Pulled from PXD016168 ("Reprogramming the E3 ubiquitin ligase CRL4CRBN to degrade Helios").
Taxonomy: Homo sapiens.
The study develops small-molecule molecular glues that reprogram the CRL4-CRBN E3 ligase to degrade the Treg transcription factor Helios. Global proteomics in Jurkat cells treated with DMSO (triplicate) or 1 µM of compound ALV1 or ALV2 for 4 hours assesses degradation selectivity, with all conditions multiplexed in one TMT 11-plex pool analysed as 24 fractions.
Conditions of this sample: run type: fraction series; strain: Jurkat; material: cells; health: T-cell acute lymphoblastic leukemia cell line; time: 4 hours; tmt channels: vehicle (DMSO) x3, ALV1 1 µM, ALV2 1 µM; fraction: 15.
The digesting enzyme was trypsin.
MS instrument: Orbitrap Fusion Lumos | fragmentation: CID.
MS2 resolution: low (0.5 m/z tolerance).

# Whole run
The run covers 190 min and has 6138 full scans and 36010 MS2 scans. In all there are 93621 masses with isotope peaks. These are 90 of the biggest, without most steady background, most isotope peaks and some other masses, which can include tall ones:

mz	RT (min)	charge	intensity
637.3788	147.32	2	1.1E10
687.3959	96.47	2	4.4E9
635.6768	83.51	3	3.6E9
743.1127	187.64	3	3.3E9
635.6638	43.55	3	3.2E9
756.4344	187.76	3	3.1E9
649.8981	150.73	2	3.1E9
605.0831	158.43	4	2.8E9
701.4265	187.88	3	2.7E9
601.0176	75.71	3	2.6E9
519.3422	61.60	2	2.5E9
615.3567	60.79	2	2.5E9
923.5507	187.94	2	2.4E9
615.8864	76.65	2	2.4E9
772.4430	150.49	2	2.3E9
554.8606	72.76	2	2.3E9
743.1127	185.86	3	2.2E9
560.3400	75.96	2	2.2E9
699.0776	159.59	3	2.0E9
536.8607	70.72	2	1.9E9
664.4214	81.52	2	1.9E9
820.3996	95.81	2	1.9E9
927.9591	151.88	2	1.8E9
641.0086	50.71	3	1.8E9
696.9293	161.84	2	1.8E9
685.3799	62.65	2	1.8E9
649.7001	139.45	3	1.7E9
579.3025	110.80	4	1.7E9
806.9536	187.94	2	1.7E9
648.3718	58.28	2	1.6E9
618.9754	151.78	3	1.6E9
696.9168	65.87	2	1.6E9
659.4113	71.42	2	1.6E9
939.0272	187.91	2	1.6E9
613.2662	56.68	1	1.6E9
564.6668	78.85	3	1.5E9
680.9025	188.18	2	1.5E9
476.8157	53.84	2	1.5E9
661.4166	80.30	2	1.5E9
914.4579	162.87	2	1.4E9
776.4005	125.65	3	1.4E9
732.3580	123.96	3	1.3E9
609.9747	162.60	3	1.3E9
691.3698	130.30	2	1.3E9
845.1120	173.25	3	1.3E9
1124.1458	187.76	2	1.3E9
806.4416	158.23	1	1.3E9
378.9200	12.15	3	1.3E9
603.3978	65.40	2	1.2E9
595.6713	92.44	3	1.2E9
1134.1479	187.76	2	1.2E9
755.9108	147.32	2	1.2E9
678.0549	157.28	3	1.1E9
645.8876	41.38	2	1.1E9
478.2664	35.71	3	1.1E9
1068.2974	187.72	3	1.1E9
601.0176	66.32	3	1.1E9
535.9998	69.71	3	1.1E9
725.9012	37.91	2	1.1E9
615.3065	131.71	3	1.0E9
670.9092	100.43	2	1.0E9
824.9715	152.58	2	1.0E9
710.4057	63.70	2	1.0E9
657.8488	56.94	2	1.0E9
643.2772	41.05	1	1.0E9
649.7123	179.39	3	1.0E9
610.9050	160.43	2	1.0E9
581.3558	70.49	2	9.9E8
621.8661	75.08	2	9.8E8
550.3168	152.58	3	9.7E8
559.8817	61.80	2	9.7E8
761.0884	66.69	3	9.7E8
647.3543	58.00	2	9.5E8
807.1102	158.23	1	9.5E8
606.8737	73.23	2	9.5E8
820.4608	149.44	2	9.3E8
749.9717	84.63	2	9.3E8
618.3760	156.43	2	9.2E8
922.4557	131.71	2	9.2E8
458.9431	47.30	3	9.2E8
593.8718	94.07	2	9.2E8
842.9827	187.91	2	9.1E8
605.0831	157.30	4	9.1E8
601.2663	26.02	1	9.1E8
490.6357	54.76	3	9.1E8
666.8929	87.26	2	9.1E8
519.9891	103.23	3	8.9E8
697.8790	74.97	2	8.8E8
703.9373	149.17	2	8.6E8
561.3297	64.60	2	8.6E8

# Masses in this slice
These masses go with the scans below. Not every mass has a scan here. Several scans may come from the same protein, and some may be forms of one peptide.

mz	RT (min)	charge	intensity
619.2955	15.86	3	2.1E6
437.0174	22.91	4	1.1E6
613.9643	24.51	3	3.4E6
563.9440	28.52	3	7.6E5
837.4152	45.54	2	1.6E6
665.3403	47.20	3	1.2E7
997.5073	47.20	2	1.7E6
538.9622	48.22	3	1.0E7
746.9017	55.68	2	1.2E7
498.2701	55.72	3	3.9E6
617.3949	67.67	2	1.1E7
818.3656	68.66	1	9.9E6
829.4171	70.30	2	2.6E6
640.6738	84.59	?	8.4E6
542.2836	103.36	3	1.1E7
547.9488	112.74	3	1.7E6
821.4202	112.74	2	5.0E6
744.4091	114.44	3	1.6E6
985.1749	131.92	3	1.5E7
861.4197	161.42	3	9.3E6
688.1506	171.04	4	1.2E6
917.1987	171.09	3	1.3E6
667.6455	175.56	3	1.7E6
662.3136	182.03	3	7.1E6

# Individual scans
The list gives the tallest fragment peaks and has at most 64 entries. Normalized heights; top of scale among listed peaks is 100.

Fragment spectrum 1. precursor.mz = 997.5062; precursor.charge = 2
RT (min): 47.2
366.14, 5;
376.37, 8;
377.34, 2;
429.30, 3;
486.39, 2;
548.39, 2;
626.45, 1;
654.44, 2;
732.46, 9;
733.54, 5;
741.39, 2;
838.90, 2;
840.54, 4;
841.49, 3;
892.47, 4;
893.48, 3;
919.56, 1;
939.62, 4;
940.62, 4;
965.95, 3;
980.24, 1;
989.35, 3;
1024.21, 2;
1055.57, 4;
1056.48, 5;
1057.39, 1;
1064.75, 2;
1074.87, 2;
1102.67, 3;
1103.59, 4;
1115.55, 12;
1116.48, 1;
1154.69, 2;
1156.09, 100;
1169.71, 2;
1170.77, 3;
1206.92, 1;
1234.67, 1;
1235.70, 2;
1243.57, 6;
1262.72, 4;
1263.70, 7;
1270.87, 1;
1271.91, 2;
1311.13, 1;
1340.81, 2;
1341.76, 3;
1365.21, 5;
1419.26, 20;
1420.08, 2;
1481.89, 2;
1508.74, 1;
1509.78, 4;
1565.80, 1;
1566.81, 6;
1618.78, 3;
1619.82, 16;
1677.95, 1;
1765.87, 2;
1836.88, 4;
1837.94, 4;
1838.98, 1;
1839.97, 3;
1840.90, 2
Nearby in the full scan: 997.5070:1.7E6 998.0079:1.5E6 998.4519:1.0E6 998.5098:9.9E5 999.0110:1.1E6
What it could be:
  [TMT6plex]-AQGPAGEVYC[Carbamidomethyl]PSGDK[TMT6plex] | 0.90
From: Interferon regulatory factor 2-binding protein 1 (IRF2BP1, Q8IU81)
Peak assignments:
mz,ion
376.37,y1
548.39,y3
732.46,y5
892.47,y6
1055.57,y7
1154.69,y8
429.30,b2
486.39,b3
654.44,b5
840.54,b7
939.62,b8
1102.67,b9
1262.72,b10
1618.78,b14
1341.76,b11-H2O
377.34,y1 isotope
733.54,y5 isotope
841.49,b7 isotope
893.48,y6 isotope

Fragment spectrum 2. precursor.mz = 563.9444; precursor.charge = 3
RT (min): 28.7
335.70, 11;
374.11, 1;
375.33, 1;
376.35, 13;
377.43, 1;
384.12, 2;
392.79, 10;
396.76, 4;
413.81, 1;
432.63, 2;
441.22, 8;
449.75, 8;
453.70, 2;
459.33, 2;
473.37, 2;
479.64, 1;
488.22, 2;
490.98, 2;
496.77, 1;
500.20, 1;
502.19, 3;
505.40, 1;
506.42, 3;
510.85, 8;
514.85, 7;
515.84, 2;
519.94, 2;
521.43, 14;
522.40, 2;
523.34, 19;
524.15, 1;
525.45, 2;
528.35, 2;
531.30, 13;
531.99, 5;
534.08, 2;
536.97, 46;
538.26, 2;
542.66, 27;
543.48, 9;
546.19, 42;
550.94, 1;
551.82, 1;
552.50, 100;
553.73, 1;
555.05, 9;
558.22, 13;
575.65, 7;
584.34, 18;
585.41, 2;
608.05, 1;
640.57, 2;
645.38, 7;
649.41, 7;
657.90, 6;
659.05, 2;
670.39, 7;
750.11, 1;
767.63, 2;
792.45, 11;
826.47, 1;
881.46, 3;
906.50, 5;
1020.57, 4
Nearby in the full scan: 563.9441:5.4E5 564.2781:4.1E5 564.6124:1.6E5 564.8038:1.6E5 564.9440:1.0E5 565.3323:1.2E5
What it could be:
  [TMT6plex]-QTWM[Oxidation]NNMM[Dioxidation]K[TMT6plex] | 0.55
  [TMT6plex]-QTWM[Oxidation]NNM[Dioxidation]MK[TMT6plex] | 0.35
Positional isomers that this scan does not fully resolve.
From: DNA topoisomerase 2-beta (TOP2B, Q02880)
Peak assignments for the first candidate:
mz,ion
376.35,y1
670.39,y3
335.70,y3 2+
392.79,y4 2+
449.75,y5 2+
523.34,y6 2+
459.33,b2
645.38,b3
792.45,b4
396.76,b4 2+
906.50,b5
1020.57,b6
510.85,b6 2+
521.43,y2-H2O
881.46,y5-NH3
441.22,b2-H2O or y5-NH3 2+
558.22,prec-H2O 3+
377.43,y1 isotope
522.40,y2-H2O isotope

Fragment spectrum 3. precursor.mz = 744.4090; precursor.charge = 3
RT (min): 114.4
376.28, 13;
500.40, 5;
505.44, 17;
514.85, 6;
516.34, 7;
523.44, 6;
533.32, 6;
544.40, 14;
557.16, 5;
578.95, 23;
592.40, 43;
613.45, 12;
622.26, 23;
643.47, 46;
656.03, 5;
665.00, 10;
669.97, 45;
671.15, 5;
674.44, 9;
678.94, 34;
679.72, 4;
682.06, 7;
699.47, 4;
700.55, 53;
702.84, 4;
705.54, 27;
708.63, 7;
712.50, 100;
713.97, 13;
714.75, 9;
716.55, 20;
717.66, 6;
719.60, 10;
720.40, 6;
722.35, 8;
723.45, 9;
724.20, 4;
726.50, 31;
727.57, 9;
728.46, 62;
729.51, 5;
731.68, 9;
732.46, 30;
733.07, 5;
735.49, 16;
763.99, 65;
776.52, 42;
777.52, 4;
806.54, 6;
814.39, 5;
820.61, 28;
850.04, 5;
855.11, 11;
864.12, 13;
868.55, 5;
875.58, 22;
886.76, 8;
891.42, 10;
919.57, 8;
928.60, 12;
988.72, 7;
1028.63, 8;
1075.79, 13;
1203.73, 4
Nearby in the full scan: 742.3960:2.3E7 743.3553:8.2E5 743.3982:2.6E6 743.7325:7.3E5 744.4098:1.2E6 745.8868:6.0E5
What it could be:
  [TMT6plex]-GMDASLSHQSLVALSEK[TMT6plex] | 0.99
From: HAUS augmin-like complex subunit 1 (HAUS1, Q96CS2)
Peak assignments:
mz,ion
376.28,y1
505.44,y2
592.40,y3
705.54,y4
776.52,y5
875.58,y6
988.72,y7
1075.79,y8
1203.73,y9
850.04,y14 2+
533.32,b3
891.42,b7
1028.63,b8
514.85,b8 2+
578.95,b9 2+
622.26,b10 2+
678.94,b11 2+
728.46,b12 2+
763.99,b13 2+
820.61,b14 2+
864.12,b15 2+
928.60,b16 2+
613.45,b10-H2O 2+
669.97,b11-H2O 2+
719.60,b12-H2O 2+
855.11,b15-H2O 2+
919.57,b16-H2O 2+
777.52,y5 isotope

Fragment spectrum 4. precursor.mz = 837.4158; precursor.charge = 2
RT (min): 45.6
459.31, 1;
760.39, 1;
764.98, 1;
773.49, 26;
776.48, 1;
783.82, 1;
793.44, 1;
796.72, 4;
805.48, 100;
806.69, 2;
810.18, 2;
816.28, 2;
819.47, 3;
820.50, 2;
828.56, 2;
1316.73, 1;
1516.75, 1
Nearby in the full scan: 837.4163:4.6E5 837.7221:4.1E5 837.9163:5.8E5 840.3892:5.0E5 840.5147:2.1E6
What it could be:
  [TMT6plex]-QTWMNNM[Oxidation]M[Oxidation]K[TMT6plex] | 0.70
  [TMT6plex]-QTWM[Oxidation]NNM[Oxidation]MK[TMT6plex] | 0.10
  [TMT6plex]-QTWM[Oxidation]NNMM[Oxidation]K[TMT6plex] | 0.10
Positional isomers that this scan does not fully resolve.
From: DNA topoisomerase 2-beta (TOP2B, Q02880)
Peak assignments for the first candidate:
mz,ion
459.31,b2
776.48,b4

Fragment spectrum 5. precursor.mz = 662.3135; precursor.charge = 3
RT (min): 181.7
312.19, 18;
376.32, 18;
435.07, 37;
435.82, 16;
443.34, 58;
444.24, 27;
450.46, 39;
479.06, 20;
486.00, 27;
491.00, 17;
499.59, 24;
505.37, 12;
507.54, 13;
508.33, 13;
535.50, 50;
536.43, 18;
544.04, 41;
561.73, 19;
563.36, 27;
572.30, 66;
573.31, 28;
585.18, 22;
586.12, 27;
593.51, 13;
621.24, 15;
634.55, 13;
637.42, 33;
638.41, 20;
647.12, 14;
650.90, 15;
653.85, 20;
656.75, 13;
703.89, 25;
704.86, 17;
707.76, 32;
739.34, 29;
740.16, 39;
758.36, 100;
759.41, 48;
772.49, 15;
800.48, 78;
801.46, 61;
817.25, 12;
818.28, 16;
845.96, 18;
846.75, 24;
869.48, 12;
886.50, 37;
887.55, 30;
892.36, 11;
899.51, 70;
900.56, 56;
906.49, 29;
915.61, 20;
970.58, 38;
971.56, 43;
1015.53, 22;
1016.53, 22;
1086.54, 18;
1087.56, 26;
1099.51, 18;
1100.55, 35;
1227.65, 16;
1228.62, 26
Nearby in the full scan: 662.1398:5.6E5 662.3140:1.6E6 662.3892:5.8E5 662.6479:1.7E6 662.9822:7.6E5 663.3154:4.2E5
What it could be:
  [TMT6plex]-FMEYVAEQWEMHR | 0.99
From: Isoform 3 of Protein regulator of cytokinesis 1 (PRC1, O43663-3) (or a close relative)
Peak assignments:
mz,ion
312.19,y2
443.34,y3
572.30,y4
758.36,y5
886.50,y6
1015.53,y7
1086.54,y8
544.04,y8 2+
593.51,y9 2+
739.34,y11 2+
637.42,b3
800.48,b4
899.51,b5
970.58,b6
486.00,b6 2+
1099.51,b7
1227.65,b8
707.76,b9 2+
869.48,y6-NH3
450.46,y10 3+ or b5 2+
573.31,y4 isotope
759.41,y5 isotope

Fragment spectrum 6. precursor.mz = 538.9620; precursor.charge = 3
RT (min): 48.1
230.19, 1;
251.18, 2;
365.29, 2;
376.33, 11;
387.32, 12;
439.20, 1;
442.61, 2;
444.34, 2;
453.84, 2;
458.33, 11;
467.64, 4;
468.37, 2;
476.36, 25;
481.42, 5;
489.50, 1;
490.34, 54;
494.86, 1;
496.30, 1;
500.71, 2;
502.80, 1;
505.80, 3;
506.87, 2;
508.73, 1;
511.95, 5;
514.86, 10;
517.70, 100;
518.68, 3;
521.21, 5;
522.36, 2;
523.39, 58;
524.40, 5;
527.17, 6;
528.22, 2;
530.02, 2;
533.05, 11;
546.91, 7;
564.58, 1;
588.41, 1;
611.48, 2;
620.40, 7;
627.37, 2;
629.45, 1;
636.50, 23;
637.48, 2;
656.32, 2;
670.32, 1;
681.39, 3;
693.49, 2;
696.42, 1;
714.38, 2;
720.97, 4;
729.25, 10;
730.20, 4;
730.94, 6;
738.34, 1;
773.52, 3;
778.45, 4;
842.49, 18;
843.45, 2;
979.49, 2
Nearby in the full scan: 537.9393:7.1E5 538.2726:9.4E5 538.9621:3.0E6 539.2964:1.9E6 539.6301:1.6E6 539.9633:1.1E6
What it could be:
  [TMT6plex]-YM[Oxidation]SSQHLFK[TMT6plex] | 0.99
From: Brefeldin A-inhibited guanine nucleotide-exchange protein 2 (ARFGEF2, Q9Y6D5)
Peak assignments:
mz,ion
376.33,y1
523.39,y2
636.50,y3
773.52,y4
387.32,y4 2+
714.38,b4
842.49,b5
490.34,b6 2+
546.91,b7 2+
620.40,b8 2+
481.42,b6-H2O 2+
533.05,prec-H2O 3+
524.40,y2 isotope
637.48,y3 isotope
843.45,b5 isotope

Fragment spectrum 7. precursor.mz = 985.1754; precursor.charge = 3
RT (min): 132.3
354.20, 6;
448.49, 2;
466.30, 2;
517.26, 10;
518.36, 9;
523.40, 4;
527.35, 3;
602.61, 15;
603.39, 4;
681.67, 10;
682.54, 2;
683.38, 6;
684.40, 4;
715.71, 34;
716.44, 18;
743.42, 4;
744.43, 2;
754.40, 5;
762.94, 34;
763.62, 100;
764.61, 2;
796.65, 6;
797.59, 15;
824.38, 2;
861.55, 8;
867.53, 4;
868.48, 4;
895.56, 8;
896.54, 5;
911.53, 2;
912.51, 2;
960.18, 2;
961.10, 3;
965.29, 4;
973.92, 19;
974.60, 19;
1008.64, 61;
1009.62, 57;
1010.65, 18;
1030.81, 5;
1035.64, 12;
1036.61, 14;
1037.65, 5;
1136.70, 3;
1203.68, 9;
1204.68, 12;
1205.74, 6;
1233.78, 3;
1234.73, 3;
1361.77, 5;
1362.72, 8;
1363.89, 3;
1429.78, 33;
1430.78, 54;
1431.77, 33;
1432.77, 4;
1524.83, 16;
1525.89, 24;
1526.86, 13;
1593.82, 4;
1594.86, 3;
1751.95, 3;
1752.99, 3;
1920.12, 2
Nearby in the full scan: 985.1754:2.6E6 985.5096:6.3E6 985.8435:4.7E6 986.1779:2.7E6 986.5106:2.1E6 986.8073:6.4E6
What it could be:
  [TMT6plex]-EPAPAEALPQQYPEPAPAALC[Carbamidomethyl]GPPPR | 0.99
From: Interferon regulatory factor 2-binding protein 1 (IRF2BP1, Q8IU81)
Peak assignments:
mz,ion
466.30,y4
523.40,y5
683.38,y6
1035.64,y10
1203.68,y12
602.61,y12 2+
1429.78,y14
715.71,y14 2+
973.92,y18 2+
527.35,b3
824.38,b6
895.56,b7
1233.78,b10
1361.77,b11
681.67,b11 2+
1524.83,b12
762.94,b12 2+
960.18,b16 2+
1008.64,b8 or b17 2+
684.40,y6 isotope
896.54,b7 isotope
1234.73,b10 isotope

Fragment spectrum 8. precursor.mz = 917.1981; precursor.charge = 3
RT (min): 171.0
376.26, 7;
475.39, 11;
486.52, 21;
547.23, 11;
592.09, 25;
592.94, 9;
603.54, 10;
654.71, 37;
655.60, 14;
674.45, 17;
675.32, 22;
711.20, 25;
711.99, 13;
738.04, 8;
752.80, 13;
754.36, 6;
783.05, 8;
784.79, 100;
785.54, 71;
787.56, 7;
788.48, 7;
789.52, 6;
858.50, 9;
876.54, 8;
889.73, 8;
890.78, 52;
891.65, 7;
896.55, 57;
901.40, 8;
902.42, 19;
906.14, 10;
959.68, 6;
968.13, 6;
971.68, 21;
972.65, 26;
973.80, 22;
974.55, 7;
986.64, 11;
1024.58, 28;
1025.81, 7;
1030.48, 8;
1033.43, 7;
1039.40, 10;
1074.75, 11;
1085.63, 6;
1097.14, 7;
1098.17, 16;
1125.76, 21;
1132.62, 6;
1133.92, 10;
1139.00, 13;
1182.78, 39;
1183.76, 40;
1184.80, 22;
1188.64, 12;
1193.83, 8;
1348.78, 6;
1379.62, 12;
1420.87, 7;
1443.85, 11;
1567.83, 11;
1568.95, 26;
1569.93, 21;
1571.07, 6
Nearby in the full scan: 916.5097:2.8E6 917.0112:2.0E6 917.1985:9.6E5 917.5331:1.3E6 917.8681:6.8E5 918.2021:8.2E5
What it could be:
  [TMT6plex]-K[TMT6plex]LESYLDLM[Oxidation]PNPSLAQVK[TMT6plex] | 0.99
From: HAUS augmin-like complex subunit 1 (HAUS1, Q96CS2)
Peak assignments:
mz,ion
376.26,y1
475.39,y2
603.54,y3
674.45,y4
787.56,y5
971.68,y7
486.52,y7 2+
1085.63,y8
1182.78,y9
592.09,y9 2+
654.71,b7 2+
1420.87,b8
711.20,b8 2+
1567.83,b9
784.79,b9 2+

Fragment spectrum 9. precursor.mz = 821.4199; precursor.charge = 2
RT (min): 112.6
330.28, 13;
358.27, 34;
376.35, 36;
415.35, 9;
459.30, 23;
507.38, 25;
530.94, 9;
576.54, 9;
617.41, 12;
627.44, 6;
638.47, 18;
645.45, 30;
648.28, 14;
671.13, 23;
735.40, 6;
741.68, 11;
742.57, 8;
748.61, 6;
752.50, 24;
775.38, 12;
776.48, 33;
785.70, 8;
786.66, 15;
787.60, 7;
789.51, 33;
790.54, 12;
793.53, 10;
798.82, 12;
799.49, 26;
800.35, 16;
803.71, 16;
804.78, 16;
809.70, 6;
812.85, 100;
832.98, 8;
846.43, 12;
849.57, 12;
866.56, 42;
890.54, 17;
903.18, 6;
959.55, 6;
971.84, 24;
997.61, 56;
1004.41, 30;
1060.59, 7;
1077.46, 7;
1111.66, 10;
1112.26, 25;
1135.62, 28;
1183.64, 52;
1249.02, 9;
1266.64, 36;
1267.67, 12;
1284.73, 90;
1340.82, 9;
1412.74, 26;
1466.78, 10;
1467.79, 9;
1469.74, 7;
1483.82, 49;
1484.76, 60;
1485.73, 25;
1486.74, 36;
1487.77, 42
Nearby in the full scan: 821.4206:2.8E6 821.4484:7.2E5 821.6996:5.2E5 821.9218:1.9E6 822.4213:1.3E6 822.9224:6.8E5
What it could be:
  [TMT6plex]-QTWMNNMMK[TMT6plex] | 0.99
From: DNA topoisomerase 2-beta (TOP2B, Q02880)
Peak assignments:
mz,ion
376.35,y1
507.38,y2
638.47,y3
752.50,y4
866.56,y5
997.61,y6
1183.64,y7
1284.73,y8
358.27,b1
459.30,b2
645.45,b3
776.48,b4
890.54,b5
1004.41,b6
1135.62,b7
1266.64,b8
735.40,y4-NH3
849.57,y5-NH3
627.44,b3-H2O
330.28,a1
617.41,a3
748.61,a4
812.85,prec-H2O 2+

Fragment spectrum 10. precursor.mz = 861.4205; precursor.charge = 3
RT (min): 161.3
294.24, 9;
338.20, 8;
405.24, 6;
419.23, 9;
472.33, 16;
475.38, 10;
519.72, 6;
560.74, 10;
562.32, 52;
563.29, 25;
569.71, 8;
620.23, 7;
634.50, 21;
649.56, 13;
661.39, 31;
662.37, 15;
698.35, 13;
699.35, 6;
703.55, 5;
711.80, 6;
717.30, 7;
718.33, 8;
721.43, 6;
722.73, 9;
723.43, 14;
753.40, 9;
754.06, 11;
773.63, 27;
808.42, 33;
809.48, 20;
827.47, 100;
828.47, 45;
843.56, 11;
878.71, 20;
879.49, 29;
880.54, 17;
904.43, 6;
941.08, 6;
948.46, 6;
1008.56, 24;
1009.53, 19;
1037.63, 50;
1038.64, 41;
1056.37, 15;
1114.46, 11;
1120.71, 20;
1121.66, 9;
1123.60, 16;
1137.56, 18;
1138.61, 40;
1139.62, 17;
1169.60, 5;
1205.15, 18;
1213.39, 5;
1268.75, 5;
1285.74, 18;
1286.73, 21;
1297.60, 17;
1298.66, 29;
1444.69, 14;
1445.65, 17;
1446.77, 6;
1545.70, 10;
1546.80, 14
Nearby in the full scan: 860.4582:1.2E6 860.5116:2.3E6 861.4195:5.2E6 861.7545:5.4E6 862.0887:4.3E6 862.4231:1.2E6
What it could be:
  [TMT6plex]-IEPEEPITFC[Carbamidomethyl]EEAFVSHYR | 0.99
From: DENN domain-containing protein 1A (DENND1A, Q8TEH3)
Peak assignments:
mz,ion
338.20,y2
475.38,y3
562.32,y4
661.39,y5
808.42,y6
879.49,y7
1008.56,y8
1137.56,y9
1297.60,y10
649.56,y10 2+
1444.69,y11
722.73,y11 2+
1545.70,y12
773.63,y12 2+
878.71,y14 2+
1056.37,y17 2+
472.33,b2
698.35,b4
827.47,b5
1037.63,b7
1138.61,b8
1285.74,b9
1445.65,b10
634.50,b9-H2O 2+
843.56,b12-H2O 2+
569.71,y9 2+ or b8 2+
1120.71,y18 2+ or b8-H2O
563.29,y4 isotope
662.37,y5 isotope
699.35,b4 isotope
828.47,b5 isotope
880.54,y7 isotope
1009.53,y8 isotope
1038.64,b7 isotope
1139.62,b8 isotope
1446.77,b10 isotope

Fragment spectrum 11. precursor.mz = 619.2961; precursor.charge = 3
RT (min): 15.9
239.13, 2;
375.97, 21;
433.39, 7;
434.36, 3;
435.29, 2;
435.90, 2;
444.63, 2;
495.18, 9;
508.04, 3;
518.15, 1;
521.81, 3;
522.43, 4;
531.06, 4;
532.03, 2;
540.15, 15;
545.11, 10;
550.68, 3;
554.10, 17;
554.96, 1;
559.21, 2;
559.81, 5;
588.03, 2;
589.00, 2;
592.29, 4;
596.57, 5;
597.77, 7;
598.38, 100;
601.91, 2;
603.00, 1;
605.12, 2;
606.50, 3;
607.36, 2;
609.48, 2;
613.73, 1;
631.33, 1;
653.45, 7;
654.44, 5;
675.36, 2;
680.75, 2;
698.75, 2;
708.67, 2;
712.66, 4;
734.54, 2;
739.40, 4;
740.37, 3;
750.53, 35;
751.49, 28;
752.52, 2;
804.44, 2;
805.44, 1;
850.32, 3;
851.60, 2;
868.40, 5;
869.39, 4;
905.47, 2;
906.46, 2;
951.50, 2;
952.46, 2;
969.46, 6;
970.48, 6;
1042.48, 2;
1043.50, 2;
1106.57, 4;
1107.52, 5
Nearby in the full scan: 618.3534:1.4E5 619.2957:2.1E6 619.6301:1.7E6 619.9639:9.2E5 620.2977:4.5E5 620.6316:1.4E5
What it could be:
  [TMT6plex]-C[Carbamidomethyl]SM[Oxidation]DETHPGYGK[TMT6plex] | 0.99
From: Phosphorylase b kinase gamma catalytic chain, liver/testis isoform (PHKG2, P15735)
Peak assignments:
mz,ion
433.39,y2
596.57,y3
653.45,y4
750.53,y5
375.97,y5 2+
495.18,y7 2+
739.40,b4
868.40,b5
969.46,b6
1106.57,b7
554.10,b7 2+
850.32,b5-H2O
545.11,b7-H2O 2+
434.36,y2 isotope

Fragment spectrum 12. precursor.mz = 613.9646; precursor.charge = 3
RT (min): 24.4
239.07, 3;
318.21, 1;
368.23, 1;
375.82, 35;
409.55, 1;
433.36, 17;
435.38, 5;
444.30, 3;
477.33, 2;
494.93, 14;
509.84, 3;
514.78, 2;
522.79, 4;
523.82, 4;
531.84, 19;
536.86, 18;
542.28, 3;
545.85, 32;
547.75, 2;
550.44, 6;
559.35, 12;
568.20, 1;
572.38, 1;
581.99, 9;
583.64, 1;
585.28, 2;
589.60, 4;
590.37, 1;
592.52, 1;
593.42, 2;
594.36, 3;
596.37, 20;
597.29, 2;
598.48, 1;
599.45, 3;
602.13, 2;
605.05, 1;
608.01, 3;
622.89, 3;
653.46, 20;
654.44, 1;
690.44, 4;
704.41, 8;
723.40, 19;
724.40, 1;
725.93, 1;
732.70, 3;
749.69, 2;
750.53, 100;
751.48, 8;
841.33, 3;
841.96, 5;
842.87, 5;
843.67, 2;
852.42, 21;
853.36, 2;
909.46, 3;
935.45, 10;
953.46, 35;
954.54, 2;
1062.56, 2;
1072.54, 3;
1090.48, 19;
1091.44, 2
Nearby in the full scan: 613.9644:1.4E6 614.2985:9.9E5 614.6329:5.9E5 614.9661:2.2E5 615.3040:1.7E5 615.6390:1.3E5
Compared with scan 11, the neutral mass is about 15.99 Da lighter. Shared peaks include that scan's y2, y3, y4, y5, y5 2+ and y7 2+. Moved by the same mass, divided by the ion's charge: that scan's b4 to 723.40, b5 to 852.42, b6 to 953.46, b7 to 1090.48, b7 2+ to 545.85.
What it could be:
  [TMT6plex]-C[Carbamidomethyl]SMDETHPGYGK[TMT6plex] | 0.99
From: Phosphorylase b kinase gamma catalytic chain, liver/testis isoform (PHKG2, P15735)
Peak assignments:
mz,ion
433.36,y2
596.37,y3
653.46,y4
750.53,y5
375.82,y5 2+
444.30,y6 2+
494.93,y7 2+
559.35,y8 2+
477.33,b2
723.40,b4
852.42,b5
953.46,b6
1090.48,b7
545.85,b7 2+
594.36,b8 2+
622.89,b9 2+
704.41,b10 2+
550.44,y8-H2O 2+
935.45,b6-H2O
1072.54,b7-H2O
536.86,b7-H2O 2+
597.29,y3 isotope
654.44,y4 isotope
724.40,b4 isotope
751.48,y5 isotope
853.36,b5 isotope
954.54,b6 isotope
1091.44,b7 isotope

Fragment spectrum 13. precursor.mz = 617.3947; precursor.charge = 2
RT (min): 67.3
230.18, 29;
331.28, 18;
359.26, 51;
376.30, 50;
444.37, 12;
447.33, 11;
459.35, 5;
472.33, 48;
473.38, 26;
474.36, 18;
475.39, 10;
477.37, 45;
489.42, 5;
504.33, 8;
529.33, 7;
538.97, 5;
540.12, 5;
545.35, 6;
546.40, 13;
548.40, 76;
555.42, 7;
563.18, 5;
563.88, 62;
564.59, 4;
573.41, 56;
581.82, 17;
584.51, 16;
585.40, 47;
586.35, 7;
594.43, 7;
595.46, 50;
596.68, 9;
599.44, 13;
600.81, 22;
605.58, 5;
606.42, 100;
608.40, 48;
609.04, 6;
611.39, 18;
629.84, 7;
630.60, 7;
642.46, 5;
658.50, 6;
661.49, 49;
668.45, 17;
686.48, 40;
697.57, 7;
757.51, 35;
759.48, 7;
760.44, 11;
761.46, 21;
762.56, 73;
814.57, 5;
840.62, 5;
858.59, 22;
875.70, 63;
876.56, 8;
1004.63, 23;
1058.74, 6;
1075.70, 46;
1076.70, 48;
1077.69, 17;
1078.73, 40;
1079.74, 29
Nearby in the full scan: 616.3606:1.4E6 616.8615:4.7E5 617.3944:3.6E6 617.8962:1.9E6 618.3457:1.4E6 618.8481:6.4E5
What it could be:
  [TMT6plex]-ELTIATK[TMT6plex] | 0.99
From: Brefeldin A-inhibited guanine nucleotide-exchange protein 2 (ARFGEF2, Q9Y6D5)
Peak assignments:
mz,ion
376.30,y1
477.37,y2
548.40,y3
661.49,y4
762.56,y5
875.70,y6
359.26,b1
472.33,b2
573.41,b3
686.48,b4
757.51,b5
858.59,b6
459.35,y2-H2O
555.42,b3-H2O
668.45,b4-H2O
840.62,b6-H2O
331.28,a1
444.37,a2
545.35,a3
658.50,a4
608.40,prec-H2O 2+
876.56,y6 isotope

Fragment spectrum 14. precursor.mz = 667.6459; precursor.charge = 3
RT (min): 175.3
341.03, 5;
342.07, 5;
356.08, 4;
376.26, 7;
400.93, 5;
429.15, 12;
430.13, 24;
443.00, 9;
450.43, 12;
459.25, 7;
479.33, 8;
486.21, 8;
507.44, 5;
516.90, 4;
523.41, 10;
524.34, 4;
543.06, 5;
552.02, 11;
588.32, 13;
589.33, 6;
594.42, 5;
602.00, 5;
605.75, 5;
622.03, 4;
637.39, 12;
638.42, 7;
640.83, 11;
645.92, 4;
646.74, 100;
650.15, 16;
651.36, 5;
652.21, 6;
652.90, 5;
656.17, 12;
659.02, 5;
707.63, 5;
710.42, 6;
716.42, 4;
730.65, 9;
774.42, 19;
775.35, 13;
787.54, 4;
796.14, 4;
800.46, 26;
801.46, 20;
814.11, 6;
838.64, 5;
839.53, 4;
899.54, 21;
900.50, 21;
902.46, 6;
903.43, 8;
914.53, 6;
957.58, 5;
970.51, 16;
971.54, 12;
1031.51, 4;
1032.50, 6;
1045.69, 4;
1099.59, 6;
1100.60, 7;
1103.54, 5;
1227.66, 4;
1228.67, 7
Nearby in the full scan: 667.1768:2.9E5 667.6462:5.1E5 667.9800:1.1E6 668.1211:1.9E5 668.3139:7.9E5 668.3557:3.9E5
Compared with scan 5, this peptide measures about 16.00 Da heavier. The peaks in common include scan 5's b3, b4, b5, b6, b7 and b8. Moved by the same mass: that scan's y3 to 459.25, y4 to 588.32, y5 to 774.42, y6 to 902.46, y7 to 1031.51.
What it could be:
  [TMT6plex]-FMEYVAEQWEM[Oxidation]HR | 0.99
From: Isoform 3 of Protein regulator of cytokinesis 1 (PRC1, O43663-3) (or a close relative)
Peak assignments:
mz,ion
459.25,y3
588.32,y4
774.42,y5
902.46,y6
1031.51,y7
552.02,y8 2+
637.39,b3
800.46,b4
899.54,b5
450.43,b5 2+
970.51,b6
1099.59,b7
1227.66,b8
443.00,y6-H2O 2+
589.33,y4 isotope
971.54,b6 isotope

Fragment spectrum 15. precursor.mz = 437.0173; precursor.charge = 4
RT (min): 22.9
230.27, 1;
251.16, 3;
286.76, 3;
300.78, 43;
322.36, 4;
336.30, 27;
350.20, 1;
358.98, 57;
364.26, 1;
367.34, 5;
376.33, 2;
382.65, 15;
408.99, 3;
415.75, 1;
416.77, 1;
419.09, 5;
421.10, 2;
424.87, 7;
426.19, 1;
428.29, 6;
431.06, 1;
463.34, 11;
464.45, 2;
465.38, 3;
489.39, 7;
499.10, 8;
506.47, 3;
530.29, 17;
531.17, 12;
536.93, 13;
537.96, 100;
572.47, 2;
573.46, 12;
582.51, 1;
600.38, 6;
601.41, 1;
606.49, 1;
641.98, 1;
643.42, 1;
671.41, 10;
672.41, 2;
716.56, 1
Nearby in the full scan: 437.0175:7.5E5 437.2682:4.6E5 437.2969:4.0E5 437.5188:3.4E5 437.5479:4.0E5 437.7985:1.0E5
What it could be:
  HLLVHAPEDK[TMT6plex]K[TMT6plex] | 0.99
From: ATP-citrate synthase (ACLY, P53396)
Peak assignments:
mz,ion
376.33,y1
367.34,y2 2+
424.87,y3 2+
489.39,y4 2+
537.96,y5 2+
358.98,y5 3+
573.46,y6 2+
382.65,y6 3+
499.10,y9 3+
536.93,y10 3+
251.16,b2
463.34,b4
600.38,b5
300.78,b5 2+
671.41,b6
336.30,b6 2+ or a3
464.45,b4 isotope
601.41,b5 isotope
672.41,b6 isotope

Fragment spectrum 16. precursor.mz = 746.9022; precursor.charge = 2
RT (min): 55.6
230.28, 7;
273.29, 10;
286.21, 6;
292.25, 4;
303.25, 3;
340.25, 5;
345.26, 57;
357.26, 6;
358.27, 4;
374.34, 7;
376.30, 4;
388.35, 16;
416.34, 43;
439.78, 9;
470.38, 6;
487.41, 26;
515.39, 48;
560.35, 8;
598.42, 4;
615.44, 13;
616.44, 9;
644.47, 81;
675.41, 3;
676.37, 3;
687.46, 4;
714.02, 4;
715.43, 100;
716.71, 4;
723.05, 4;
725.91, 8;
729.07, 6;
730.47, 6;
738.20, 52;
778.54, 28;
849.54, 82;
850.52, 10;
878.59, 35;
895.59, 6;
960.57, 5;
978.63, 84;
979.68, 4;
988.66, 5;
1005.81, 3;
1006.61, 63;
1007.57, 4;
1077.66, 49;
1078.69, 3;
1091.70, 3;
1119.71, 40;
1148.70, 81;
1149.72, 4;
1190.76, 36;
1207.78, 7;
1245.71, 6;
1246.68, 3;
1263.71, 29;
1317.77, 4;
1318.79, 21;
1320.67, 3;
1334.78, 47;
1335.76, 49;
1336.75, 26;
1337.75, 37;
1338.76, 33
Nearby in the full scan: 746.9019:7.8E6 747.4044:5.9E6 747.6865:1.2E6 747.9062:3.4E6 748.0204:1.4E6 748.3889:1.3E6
What it could be:
  [TMT6plex]-DAVEAYQLAQR | 0.99
From: Deubiquitinase MYSM1 (MYSM1, Q5VVJ2)
Peak assignments:
mz,ion
303.25,y2
374.34,y3
615.44,y5
778.54,y6
849.54,y7
978.63,y8
1077.66,y9
1148.70,y10
345.26,b1
416.34,b2
515.39,b3
644.47,b4
715.43,b5
878.59,b6
1006.61,b7
1119.71,b8
1190.76,b9
1318.79,b10
286.21,y2-NH3
357.26,y3-NH3
470.38,y4-NH3
598.42,y5-NH3
960.57,y8-H2O
988.66,b7-H2O
388.35,a2
687.46,a5
1091.70,a8
487.41,y4 or a3
738.20,prec-H2O 2+
850.52,y7 isotope
979.68,y8 isotope
1007.57,b7 isotope
1078.69,y9 isotope
1149.72,y10 isotope

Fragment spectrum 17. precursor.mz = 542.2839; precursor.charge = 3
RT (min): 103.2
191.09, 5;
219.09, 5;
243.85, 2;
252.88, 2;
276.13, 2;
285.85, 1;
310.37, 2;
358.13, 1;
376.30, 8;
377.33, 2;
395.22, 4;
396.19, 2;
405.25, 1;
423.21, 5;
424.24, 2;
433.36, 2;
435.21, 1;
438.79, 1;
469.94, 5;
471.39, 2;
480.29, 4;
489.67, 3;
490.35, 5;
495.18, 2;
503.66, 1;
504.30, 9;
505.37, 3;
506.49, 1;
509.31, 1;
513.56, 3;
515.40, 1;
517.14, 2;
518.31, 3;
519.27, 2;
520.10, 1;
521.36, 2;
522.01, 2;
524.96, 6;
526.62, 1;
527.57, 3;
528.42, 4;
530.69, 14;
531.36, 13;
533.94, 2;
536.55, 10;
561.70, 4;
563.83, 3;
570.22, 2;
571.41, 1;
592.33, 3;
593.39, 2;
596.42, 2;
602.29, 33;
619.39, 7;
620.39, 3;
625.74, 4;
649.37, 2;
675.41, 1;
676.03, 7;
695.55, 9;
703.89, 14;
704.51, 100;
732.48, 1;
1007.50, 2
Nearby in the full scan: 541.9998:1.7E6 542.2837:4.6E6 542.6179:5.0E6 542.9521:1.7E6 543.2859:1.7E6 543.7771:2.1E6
What it could be:
  SMGFIGHYLDQK[TMT6plex] | 0.99
From: ATP-citrate synthase (ACLY, P53396)
Peak assignments:
mz,ion
376.30,y1
504.30,y2
619.39,y3
310.37,y3 2+
602.29,y8 2+
703.89,y10 2+
219.09,b2
423.21,b4
518.31,b5-H2O
191.09,a2
395.22,a4
377.33,y1 isotope
505.37,y2 isotope
620.39,y3 isotope

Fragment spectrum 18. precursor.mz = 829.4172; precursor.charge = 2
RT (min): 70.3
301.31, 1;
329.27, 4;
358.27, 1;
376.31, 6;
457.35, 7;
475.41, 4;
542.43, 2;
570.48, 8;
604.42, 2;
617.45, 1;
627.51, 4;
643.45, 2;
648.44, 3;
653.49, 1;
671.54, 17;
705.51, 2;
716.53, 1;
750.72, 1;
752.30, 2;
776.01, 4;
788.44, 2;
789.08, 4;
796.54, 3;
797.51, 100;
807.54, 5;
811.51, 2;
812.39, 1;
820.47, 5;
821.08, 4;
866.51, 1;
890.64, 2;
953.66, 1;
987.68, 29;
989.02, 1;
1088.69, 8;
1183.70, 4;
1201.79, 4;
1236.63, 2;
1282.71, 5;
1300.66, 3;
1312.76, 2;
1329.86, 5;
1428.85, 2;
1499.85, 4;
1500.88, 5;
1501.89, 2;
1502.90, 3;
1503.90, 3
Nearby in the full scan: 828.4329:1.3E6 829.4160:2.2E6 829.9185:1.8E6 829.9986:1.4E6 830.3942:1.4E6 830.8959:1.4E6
What it could be:
  [TMT6plex]-QTWM[Oxidation]NNMMK[TMT6plex] | 0.50
  [TMT6plex]-QTWMNNM[Oxidation]MK[TMT6plex] | 0.25
  [TMT6plex]-QTWMNNMM[Oxidation]K[TMT6plex] | 0.15
Positional isomers that this scan does not fully resolve.
From: DNA topoisomerase 2-beta (TOP2B, Q02880)
Peak assignments for the first candidate:
mz,ion
376.31,y1
1300.66,y8
627.51,b3-H2O
820.47,prec-H2O 2+

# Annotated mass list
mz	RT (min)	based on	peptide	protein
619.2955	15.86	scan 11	[TMT6plex]-C[Carbamidomethyl]SM[Oxidation]DETHPGYGK[TMT6plex]	PHKG2
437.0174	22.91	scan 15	HLLVHAPEDK[TMT6plex]K[TMT6plex]	ACLY
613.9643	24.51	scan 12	[TMT6plex]-C[Carbamidomethyl]SMDETHPGYGK[TMT6plex]	PHKG2
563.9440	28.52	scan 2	[TMT6plex]-QTWM[Oxidation]NNMM[Dioxidation]K[TMT6plex] (site uncertain)	TOP2B
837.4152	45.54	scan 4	[TMT6plex]-QTWMNNM[Oxidation]M[Oxidation]K[TMT6plex] (site uncertain)	TOP2B
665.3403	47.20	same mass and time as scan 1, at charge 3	[TMT6plex]-AQGPAGEVYC[Carbamidomethyl]PSGDK[TMT6plex]	IRF2BP1
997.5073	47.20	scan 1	[TMT6plex]-AQGPAGEVYC[Carbamidomethyl]PSGDK[TMT6plex]	IRF2BP1
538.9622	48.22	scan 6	[TMT6plex]-YM[Oxidation]SSQHLFK[TMT6plex]	ARFGEF2
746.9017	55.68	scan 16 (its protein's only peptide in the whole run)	[TMT6plex]-DAVEAYQLAQR	MYSM1 (rests on one peptide)
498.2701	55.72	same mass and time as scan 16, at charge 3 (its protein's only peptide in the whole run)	[TMT6plex]-DAVEAYQLAQR	MYSM1 (rests on one peptide)
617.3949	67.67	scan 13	[TMT6plex]-ELTIATK[TMT6plex]	ARFGEF2
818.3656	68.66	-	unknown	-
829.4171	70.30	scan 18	[TMT6plex]-QTWM[Oxidation]NNMMK[TMT6plex] (site uncertain)	TOP2B
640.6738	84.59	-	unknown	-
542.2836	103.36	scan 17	SMGFIGHYLDQK[TMT6plex]	ACLY
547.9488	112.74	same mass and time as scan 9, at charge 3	[TMT6plex]-QTWMNNMMK[TMT6plex]	TOP2B
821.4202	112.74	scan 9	[TMT6plex]-QTWMNNMMK[TMT6plex]	TOP2B
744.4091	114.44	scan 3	[TMT6plex]-GMDASLSHQSLVALSEK[TMT6plex]	HAUS1
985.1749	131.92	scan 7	[TMT6plex]-EPAPAEALPQQYPEPAPAALC[Carbamidomethyl]GPPPR	IRF2BP1
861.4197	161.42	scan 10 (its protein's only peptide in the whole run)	[TMT6plex]-IEPEEPITFC[Carbamidomethyl]EEAFVSHYR	DENND1A (rests on one peptide)
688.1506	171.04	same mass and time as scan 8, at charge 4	[TMT6plex]-K[TMT6plex]LESYLDLM[Oxidation]PNPSLAQVK[TMT6plex]	HAUS1
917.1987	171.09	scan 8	[TMT6plex]-K[TMT6plex]LESYLDLM[Oxidation]PNPSLAQVK[TMT6plex]	HAUS1
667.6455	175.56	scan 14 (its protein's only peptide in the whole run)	[TMT6plex]-FMEYVAEQWEM[Oxidation]HR	PRC1 (or a close relative) (rests on one peptide)
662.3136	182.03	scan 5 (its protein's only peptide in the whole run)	[TMT6plex]-FMEYVAEQWEMHR	PRC1 (or a close relative) (rests on one peptide)

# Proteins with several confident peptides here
- Scans 1 and 7: 2 peptides of Interferon regulatory factor 2-binding protein 1 (IRF2BP1, Q8IU81). These scans cover residues 343-368 and 537-551 of its 584 residues.
- Scans 3 and 8: 2 peptides of HAUS augmin-like complex subunit 1 (HAUS1, Q96CS2). These scans cover residues 207-223 and 237-254 of its 278 residues.
- Scans 6 and 13: 2 peptides of Brefeldin A-inhibited guanine nucleotide-exchange protein 2 (ARFGEF2, Q9Y6D5). These scans cover residues 834-840 and 1605-1613 of its 1785 residues.
- Scans 15 and 17: 2 peptides of ATP-citrate synthase (ACLY, P53396). These scans cover residues 168-178 and 1066-1077 of its 1101 residues.